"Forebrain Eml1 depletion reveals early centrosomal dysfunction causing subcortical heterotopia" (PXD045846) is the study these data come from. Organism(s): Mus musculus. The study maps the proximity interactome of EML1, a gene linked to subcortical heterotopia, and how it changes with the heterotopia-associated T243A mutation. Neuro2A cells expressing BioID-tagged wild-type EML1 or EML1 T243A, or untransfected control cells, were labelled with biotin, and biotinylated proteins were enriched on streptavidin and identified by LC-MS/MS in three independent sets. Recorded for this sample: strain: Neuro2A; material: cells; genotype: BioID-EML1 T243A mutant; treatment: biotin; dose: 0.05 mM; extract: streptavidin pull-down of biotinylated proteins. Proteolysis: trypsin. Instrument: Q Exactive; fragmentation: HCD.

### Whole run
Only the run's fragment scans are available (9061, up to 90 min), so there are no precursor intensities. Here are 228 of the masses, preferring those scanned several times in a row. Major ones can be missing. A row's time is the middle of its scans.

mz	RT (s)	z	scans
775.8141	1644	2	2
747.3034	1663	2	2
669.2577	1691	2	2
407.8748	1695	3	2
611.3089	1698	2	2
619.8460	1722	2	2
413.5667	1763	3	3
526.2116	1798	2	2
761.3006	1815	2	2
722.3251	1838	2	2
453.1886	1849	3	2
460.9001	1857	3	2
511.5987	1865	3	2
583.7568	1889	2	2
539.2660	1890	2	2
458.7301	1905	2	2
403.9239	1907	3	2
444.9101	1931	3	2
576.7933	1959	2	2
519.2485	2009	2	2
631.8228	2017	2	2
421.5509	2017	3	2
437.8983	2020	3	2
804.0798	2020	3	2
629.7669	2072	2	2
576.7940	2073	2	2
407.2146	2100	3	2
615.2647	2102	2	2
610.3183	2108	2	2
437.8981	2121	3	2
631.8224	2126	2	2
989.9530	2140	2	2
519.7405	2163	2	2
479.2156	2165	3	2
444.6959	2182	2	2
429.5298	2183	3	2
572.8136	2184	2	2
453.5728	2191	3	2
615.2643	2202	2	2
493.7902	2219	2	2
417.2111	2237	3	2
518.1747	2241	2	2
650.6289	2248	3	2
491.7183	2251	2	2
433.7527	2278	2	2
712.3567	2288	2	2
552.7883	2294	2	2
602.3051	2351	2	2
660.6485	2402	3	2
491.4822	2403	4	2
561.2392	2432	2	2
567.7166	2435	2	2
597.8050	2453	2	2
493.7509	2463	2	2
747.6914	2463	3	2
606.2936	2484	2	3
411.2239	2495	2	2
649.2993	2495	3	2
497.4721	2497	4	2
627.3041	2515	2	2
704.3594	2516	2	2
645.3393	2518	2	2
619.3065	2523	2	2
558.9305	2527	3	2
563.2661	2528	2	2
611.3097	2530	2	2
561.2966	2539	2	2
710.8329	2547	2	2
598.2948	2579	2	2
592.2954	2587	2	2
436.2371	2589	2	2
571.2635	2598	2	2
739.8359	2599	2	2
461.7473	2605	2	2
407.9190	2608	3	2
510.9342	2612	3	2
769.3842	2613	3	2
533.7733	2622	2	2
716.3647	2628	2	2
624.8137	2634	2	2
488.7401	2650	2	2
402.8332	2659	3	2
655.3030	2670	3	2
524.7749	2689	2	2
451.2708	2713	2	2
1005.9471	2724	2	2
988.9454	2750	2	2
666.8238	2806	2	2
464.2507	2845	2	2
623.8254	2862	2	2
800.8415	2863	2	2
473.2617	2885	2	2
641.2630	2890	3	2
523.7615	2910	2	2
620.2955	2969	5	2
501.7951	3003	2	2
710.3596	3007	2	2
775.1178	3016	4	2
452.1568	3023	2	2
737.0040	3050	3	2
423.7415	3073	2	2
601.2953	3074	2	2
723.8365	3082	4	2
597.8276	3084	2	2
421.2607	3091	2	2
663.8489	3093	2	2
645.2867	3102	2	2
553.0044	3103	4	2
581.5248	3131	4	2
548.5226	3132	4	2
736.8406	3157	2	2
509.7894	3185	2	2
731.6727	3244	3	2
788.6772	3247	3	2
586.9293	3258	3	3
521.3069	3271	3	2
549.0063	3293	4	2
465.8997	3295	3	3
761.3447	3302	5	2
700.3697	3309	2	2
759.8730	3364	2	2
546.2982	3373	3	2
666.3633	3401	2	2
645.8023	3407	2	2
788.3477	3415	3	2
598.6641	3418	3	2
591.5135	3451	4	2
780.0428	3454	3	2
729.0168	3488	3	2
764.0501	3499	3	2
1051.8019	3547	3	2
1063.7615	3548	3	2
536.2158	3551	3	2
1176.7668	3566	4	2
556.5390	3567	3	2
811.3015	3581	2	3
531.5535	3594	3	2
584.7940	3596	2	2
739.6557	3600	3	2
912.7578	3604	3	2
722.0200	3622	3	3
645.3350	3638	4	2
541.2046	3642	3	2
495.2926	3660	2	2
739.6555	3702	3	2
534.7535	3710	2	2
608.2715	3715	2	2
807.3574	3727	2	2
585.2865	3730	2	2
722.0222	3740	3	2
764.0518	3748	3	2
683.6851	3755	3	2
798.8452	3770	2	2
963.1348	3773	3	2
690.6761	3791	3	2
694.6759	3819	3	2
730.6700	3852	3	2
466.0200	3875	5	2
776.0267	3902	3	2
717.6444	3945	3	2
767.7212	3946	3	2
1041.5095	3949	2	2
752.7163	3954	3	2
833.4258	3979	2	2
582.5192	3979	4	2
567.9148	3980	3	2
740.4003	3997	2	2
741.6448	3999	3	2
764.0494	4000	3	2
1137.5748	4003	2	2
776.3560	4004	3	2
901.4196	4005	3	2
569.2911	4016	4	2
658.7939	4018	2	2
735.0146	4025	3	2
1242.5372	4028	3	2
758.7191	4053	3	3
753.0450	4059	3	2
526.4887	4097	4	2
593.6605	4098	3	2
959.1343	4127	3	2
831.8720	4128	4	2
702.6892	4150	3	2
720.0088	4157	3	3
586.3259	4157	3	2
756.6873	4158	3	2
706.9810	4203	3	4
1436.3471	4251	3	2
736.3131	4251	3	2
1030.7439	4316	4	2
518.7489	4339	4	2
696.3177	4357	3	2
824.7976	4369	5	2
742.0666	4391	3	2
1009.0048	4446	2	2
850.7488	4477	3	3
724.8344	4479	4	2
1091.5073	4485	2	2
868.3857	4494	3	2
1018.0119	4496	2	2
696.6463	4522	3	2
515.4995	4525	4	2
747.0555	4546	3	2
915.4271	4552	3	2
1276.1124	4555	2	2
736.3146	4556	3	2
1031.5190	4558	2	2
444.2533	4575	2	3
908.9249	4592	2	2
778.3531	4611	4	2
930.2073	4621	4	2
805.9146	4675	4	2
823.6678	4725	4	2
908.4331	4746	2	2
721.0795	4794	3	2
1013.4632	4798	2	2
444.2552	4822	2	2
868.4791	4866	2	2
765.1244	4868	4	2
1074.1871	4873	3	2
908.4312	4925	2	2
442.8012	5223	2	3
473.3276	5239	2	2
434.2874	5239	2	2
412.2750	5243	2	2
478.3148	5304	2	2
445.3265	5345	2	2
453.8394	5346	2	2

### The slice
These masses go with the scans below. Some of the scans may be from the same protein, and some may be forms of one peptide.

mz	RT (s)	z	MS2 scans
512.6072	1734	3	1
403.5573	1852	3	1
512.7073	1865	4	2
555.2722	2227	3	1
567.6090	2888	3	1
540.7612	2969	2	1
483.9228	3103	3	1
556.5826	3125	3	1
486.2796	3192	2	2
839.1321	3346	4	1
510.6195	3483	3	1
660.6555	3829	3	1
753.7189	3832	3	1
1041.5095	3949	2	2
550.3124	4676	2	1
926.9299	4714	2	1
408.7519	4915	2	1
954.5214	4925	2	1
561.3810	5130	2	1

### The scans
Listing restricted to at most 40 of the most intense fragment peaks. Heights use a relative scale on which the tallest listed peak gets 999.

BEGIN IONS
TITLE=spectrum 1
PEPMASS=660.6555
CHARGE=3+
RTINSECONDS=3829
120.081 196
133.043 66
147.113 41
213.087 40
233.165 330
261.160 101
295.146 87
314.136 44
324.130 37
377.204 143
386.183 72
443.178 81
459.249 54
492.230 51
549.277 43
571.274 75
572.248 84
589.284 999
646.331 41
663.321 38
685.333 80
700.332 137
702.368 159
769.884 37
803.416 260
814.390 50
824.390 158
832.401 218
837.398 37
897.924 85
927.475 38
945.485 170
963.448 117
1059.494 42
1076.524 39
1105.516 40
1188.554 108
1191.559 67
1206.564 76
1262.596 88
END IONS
Possible peptides: none found

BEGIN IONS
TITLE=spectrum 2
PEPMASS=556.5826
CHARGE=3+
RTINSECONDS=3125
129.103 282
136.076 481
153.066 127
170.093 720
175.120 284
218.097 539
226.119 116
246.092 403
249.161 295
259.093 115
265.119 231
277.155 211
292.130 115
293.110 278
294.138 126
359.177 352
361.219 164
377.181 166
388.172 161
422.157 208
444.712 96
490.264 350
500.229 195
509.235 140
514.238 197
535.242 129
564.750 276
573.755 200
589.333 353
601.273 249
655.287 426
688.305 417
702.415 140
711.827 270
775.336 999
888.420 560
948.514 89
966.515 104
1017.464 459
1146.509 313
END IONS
Possible peptides:
  NMLYEELSSSHSDR: 99%
Protein: Corepressor interacting with RBPJ 1 (Cir1, Q9DA19)
Annotated peaks: immonium Y 136.076 | y1 175.120 | a2 218.097 | b2 246.092 | int(LY-CO) 249.161 | int(EE) 259.093 | int(LY) 277.155 | y5-H2O(2+) 292.130 | b3 359.177 | y3 377.181 | y7(2+) 388.172 | int(YEE) 422.157 | y8(2+) 444.712 | y9-H2O(2+) 500.229 | y9(2+) 509.235 | y4 514.238 | int(LYEE) 535.242 | y10-H2O(2+) 564.750 | y10(2+) 573.755 | y5 601.273 | y11(2+) 655.287 | y6 688.305 | y12(2+) 711.827 | y7 775.336 | y8 888.420 | y9 1017.464 | y10 1146.509

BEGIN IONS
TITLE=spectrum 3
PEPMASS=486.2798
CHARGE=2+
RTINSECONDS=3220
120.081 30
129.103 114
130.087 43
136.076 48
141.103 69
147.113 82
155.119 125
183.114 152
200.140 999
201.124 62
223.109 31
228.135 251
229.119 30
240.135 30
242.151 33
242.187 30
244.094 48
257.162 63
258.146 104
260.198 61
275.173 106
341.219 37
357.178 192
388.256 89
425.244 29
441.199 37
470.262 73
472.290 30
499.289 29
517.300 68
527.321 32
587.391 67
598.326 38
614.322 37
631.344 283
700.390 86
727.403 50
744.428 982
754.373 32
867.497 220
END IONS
Possible peptides:
  NILDQQLK: 99%
Protein: Isoform 3 of Ubiquitin carboxyl-terminal hydrolase CYLD (Cyld, Q80TQ2-3)
Annotated peaks: y1-H2O 129.103 | y1-NH3 130.087 | y1 147.113 | a2 200.140 | int(LD-CO) 201.124 | b2 228.135 | int(LD) 229.119 | int(QL) 242.151 | y2-H2O 242.187 | int(DQ) 244.094 | y2 260.198 | b3 341.219 | int(LDQ) 357.178 | y3 388.256 | int(ILDQ) 470.262 | y4-NH3 499.289 | y5-NH3 614.322 | y5 631.344 | y6-NH3 727.403 | y6 744.428

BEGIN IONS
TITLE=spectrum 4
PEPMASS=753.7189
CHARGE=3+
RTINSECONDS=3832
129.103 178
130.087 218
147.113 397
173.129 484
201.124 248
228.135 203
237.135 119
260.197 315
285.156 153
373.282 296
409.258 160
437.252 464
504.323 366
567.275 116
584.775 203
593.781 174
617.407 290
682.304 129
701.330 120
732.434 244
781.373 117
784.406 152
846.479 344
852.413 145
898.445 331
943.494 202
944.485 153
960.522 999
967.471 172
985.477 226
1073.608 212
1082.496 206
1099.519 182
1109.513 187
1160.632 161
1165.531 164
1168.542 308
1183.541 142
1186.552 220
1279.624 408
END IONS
Possible peptides:
  SIVHPSYNSNSLNNDIMLIK: 75%
Annotated peaks: y1-H2O 129.103 | y1-NH3 130.087 | y1 147.113 | a2 173.129 | b2 201.124 | int(LN) 228.135 | int(VH) 237.135 | y2 260.197 | y3 373.282 | a4 409.258 | b4 437.252 | y4 504.323 | b11-H2O(2+) 584.775 | b11(2+) 593.781 | y5 617.407 | y6 732.434 | b7 784.406 | y7 846.479 | b8 898.445 | y8-NH3 943.494 | y8 960.522 | b9-H2O 967.471 | b9 985.477 | y9 1073.608 | b10-NH3 1082.496 | b10 1099.519 | y10 1160.632 | b11-H2O 1168.542 | b11 1186.552

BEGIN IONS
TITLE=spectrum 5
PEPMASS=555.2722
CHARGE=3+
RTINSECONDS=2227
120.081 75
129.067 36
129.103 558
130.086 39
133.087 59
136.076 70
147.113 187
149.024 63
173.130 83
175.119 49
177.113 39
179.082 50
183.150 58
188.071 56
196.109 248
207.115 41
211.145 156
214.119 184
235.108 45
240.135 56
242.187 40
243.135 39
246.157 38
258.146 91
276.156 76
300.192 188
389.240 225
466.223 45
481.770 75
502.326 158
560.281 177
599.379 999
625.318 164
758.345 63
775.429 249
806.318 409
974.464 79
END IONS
Possible peptides: no peptide assigned

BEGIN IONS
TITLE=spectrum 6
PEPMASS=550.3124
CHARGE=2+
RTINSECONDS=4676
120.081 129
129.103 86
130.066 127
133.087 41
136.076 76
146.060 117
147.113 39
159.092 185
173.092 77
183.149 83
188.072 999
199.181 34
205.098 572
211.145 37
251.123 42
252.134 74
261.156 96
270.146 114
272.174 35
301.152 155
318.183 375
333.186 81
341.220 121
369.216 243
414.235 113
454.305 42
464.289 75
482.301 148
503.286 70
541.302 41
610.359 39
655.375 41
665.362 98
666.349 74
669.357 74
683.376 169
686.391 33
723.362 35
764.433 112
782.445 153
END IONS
Possible peptides:
  TAQLPTAVLW: 99%
Protein: Putative gag-pol protein (gag-pol, Q1W5W7)
Annotated peaks: immonium W 159.092 | b2 173.092 | int(LP-CO) 183.149 | y1 205.098 | int(LP) 211.145 | int(PTA-H2O) 252.134 | int(PTA) 270.146 | b3 301.152 | y2 318.183 | int(PTAV) 369.216 | b4 414.235 | int(PTAVL) 482.301 | b7-H2O 665.362 | b7-NH3 666.349 | b7 683.376 | y6 686.391 | b8-H2O 764.433 | b8 782.445

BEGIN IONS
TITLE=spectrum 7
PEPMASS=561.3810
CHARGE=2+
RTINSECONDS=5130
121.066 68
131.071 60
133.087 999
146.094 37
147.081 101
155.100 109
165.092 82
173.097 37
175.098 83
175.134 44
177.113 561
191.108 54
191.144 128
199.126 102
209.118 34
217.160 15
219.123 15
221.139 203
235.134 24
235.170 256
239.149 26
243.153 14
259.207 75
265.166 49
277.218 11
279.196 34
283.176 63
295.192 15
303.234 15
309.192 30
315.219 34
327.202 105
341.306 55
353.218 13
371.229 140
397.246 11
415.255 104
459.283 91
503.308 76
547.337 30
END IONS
Possible peptides: unassigned

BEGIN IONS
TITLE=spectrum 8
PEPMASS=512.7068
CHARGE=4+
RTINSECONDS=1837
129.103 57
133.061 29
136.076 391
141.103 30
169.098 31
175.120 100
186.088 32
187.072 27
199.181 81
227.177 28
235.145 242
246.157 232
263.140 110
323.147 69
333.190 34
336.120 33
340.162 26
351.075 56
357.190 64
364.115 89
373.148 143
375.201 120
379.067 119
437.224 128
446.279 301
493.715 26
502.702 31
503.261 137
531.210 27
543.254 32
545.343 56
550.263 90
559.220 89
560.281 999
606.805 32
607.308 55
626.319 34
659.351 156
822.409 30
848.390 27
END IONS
Possible peptides: not identified

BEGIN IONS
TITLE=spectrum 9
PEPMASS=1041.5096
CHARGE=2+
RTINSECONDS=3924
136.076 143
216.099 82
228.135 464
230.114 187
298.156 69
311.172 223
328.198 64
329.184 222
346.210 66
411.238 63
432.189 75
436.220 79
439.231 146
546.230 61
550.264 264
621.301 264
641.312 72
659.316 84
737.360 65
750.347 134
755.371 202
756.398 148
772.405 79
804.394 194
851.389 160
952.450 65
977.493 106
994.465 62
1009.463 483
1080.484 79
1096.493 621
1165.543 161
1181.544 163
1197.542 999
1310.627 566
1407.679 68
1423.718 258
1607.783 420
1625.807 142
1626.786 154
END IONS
Possible peptides: no confident match

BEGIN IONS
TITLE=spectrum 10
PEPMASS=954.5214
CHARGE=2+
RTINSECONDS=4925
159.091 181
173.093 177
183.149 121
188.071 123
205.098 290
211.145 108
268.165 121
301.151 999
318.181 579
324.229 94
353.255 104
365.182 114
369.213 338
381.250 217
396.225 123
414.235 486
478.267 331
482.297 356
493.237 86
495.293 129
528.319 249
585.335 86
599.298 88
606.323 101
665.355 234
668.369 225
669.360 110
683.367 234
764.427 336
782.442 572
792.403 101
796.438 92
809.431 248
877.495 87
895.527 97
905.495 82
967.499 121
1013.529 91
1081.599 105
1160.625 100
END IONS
Relative to scan 6, this peptide measures about 808.42 Da heavier. Shared peaks include scan 6's b2, b3, b4, b7, b8, y1 and y2.
Possible peptides:
  TAQLPTAVLWQNGPLLW: 99%
Protein: Putative gag-pol protein (gag-pol, Q1W5W7)
Annotated peaks: immonium W 159.091 | b2 173.093 | int(LP-CO) 183.149 | y1 205.098 | int(LP) 211.145 | int(GPL) 268.165 | b3 301.151 | y2 318.181 | int(PLL) 324.229 | int(PTAV) 369.213 | int(GPLL) 381.250 | b4-H2O 396.225 | b4 414.235 | int(PTAVL) 482.297 | y4 528.319 | y5 585.335 | b7 683.367 | b8-H2O 764.427 | b8 782.442 | b9 895.527 | y8 1013.529 | b10 1081.599

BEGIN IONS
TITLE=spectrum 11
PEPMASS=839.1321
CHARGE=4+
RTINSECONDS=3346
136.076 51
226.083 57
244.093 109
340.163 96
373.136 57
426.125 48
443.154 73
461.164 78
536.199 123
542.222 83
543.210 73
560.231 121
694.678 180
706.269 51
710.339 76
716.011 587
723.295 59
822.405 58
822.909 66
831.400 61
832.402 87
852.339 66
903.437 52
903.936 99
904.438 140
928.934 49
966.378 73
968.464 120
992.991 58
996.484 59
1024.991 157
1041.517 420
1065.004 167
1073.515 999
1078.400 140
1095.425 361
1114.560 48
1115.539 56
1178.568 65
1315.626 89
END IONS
Possible peptides:
  SGNSDVYENEIPGGQYTNLHFQAHSM[Oxidation]GLGSK: 99%
Protein: Pyruvate carboxylase, mitochondrial (Pc, Q05920)
Annotated peaks: immonium Y 136.076 | int(EN-H2O) 226.083 | int(EN) 244.093 | int(PGGQ) 340.163 | int(ENE) 373.136 | b5-H2O 443.154 | b5 461.164 | int(YENE) 536.199 | b6-H2O 542.222 | b6-NH3 543.210 | b6 560.231 | b7-NH3 706.269 | y20(3+) 716.011 | b7 723.295 | y15(2+) 822.405 | y15(2+) isotope 822.909 | y8 832.402 | b8 852.339 | y9 903.437 | y16(2+) 903.936 | y16(2+) isotope 904.438 | b9 966.378 | y19-CH4SO(2+) 992.991 | y18(2+) 996.484 | y19(2+) 1024.991 | y20-CH4SO(2+) 1041.517 | y20-NH3(2+) 1065.004 | y20(2+) 1073.515 | b10-NH3 1078.400 | b10 1095.425 | y11-CH4SO 1114.560 | y11 1178.568 | y12 1315.626

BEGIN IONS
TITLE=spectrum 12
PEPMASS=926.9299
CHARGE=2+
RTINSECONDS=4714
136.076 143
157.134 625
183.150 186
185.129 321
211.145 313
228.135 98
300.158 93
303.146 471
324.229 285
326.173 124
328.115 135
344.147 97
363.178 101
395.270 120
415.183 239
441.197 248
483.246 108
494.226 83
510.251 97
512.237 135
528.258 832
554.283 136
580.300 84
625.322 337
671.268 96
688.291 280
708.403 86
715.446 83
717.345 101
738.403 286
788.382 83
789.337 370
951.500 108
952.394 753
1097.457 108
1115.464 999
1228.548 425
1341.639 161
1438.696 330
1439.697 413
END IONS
Possible peptides: no peptide assigned

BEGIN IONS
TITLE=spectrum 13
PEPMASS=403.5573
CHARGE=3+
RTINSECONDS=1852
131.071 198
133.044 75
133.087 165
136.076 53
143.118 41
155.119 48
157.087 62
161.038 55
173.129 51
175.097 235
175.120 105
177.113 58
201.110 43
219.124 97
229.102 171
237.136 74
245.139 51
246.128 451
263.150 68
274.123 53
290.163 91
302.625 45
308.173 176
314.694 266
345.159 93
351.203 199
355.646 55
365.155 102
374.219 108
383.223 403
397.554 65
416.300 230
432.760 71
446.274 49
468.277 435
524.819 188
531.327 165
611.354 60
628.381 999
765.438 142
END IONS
Possible peptides:
  C[Carbamidomethyl]LAVHPDKIR: 99%
Protein: Echinoderm microtubule-associated protein-like 4 (Eml4, Q3UMY5)
Annotated peaks: a1 133.044 | y1 175.120 | int(VH) 237.136 | a2 246.128 | b2 274.123 | int(AVH) 308.173 | y5(2+) 314.694 | b3 345.159 | y6-H2O(2+) 374.219 | y6(2+) 383.223 | precursor-H2O(3+) 397.554 | y3 416.300 | y7(2+) 432.760 | y8(2+) 468.277 | y9(2+) 524.819 | y4 531.327 | y5-NH3 611.354 | y5 628.381 | y6 765.438

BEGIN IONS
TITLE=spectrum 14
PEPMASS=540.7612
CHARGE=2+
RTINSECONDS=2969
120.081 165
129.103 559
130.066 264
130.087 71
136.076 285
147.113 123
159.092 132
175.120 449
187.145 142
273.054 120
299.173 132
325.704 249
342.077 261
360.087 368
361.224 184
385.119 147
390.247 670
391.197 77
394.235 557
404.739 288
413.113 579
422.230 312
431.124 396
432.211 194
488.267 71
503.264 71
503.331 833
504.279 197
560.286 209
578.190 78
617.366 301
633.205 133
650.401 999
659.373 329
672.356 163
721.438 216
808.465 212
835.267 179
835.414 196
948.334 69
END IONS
Possible peptides:
  C[Pyro-carbamidomethyl]ESAFLSKR: 75%
Protein: Large ribosomal subunit protein eL24 (Rpl24, Q8BP67), if the peptide is right
Annotated peaks: immonium F 120.081 | y1 175.120 | b2 273.054 | y5(2+) 325.704 | b3-H2O 342.077 | b3 360.087 | y6(2+) 361.224 | y3 390.247 | y7(2+) 404.739 | b4-H2O 413.113 | b4 431.124 | y4 503.331 | b5 578.190 | y5 650.401 | y6 721.438 | y7 808.465

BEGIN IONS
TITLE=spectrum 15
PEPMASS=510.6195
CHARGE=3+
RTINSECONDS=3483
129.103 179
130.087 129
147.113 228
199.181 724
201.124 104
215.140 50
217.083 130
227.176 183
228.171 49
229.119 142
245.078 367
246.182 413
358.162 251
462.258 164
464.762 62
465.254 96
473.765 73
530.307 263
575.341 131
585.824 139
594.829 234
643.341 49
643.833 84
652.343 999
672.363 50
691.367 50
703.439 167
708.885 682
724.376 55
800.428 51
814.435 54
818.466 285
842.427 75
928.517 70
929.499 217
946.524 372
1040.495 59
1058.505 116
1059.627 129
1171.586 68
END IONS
Possible peptides:
  ILDEIQDKLSEVK: 99%
Protein: IgE-binding protein (Iap, P03975)
Annotated peaks: y1-H2O 129.103 | y1-NH3 130.087 | y1 147.113 | a2 199.181 | int(LS) 201.124 | int(SE) 217.083 | b2 227.176 | y2-H2O 228.171 | int(LD) 229.119 | int(DE) 245.078 | y2 246.182 | int(LDE) 358.162 | y4 462.258 | y8-H2O(2+) 464.762 | y8-NH3(2+) 465.254 | y8(2+) 473.765 | y9(2+) 530.307 | y5 575.341 | y10-H2O(2+) 585.824 | y10(2+) 594.829 | y11-H2O(2+) 643.341 | y11-NH3(2+) 643.833 | y11(2+) 652.343 | y6 703.439 | y12(2+) 708.885 | y7 818.466 | y8-H2O 928.517 | y8-NH3 929.499 | y8 946.524

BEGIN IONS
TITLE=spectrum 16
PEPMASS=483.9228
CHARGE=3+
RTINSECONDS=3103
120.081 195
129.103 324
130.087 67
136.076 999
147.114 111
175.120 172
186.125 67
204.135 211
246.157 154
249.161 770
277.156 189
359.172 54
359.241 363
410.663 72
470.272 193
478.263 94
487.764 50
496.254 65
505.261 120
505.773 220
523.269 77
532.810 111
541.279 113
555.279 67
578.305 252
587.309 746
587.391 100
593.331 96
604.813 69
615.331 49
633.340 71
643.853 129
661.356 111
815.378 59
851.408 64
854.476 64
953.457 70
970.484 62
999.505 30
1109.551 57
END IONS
Possible peptides: unidentified

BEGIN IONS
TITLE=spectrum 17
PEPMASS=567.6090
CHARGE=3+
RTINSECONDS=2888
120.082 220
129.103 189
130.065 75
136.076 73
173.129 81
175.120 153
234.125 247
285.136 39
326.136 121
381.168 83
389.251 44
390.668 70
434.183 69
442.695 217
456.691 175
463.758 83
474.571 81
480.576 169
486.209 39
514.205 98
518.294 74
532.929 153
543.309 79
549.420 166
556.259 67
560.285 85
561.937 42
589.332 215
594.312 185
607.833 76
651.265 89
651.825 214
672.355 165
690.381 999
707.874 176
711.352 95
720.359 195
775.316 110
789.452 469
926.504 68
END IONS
Possible peptides:
  NFHN[Deamidated]NFHVTAETLR: 98%
Protein: Putative gag-pol protein (gag-pol, Q1W5W7)
Annotated peaks: immonium F 120.082 | y1 175.120 | a2 234.125 | int(FH) 285.136 | b3-H2O 381.168 | y3 389.251 | b7(2+) 456.691 | y8(2+) 463.758 | y12(3+) 480.576 | a4 486.209 | b4 514.205 | y4 518.294 | precursor-NH3(3+) 561.937 | y5 589.332 | y10(2+) 594.312 | y11(2+) 651.825 | y6 690.381 | y12-H2O(2+) 711.352 | y12(2+) 720.359 | b6 775.316 | y7 789.452 | y8 926.504

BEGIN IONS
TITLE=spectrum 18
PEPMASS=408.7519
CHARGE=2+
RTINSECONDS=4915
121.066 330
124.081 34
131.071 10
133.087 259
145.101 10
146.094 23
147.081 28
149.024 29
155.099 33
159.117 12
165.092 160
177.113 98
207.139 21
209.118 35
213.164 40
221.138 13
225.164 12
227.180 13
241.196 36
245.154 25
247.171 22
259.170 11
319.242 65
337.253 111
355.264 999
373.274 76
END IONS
Possible peptides: no reliable match

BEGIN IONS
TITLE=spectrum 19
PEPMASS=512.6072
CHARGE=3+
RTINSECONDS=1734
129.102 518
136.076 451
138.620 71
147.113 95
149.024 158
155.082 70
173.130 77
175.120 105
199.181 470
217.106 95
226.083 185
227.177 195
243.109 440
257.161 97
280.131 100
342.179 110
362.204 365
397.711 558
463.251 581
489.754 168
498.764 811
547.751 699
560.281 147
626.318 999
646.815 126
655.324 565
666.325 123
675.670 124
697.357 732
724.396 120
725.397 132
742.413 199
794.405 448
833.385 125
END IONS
Possible peptides:
  LLKTDNGPAYTSQK: 99%
Protein: Putative gag-pol protein (gag-pol, Q1W5W7)
Annotated peaks: y1-H2O 129.102 | immonium Y 136.076 | y1 147.113 | int(GP) 155.082 | a2 199.181 | b2 227.177 | y2-H2O 257.161 | y3 362.204 | y7(2+) 397.711 | y4 463.251 | y5 626.318 | y12-NH3(2+) 646.815 | y12(2+) 655.324 | y6 697.357 | b7-H2O 724.396 | b7 742.413 | y7 794.405

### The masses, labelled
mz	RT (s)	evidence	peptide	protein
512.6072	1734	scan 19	LLKTDNGPAYTSQK	gag-pol
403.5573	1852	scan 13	C[Carbamidomethyl]LAVHPDKIR	Eml4
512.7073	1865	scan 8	unknown	-
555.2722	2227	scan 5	unknown	-
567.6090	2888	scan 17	NFHN[Deamidated]NFHVTAETLR	gag-pol
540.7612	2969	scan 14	C[Pyro-carbamidomethyl]ESAFLSKR (uncertain)	Rpl24, if the peptide is right
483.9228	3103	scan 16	unknown	-
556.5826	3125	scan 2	NMLYEELSSSHSDR	Cir1
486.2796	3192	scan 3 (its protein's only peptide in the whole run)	NILDQQLK	Cyld (rests on one peptide)
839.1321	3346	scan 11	SGNSDVYENEIPGGQYTNLHFQAHSM[Oxidation]GLGSK	Pc
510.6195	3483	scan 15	ILDEIQDKLSEVK	Iap
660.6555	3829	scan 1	unknown	-
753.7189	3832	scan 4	SIVHPSYNSNSLNNDIMLIK (uncertain)	-
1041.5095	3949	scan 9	unknown	-
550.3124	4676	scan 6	TAQLPTAVLW	gag-pol
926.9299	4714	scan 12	unknown	-
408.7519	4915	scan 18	unknown	-
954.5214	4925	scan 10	TAQLPTAVLWQNGPLLW	gag-pol
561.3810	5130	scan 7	unknown	-

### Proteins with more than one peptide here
- Scans 6, 10, 17 and 19: 4 peptides of Putative gag-pol protein (gag-pol, Q1W5W7). These scans cover residues 511-527, 767-780 and 878-891 of its 1067 residues.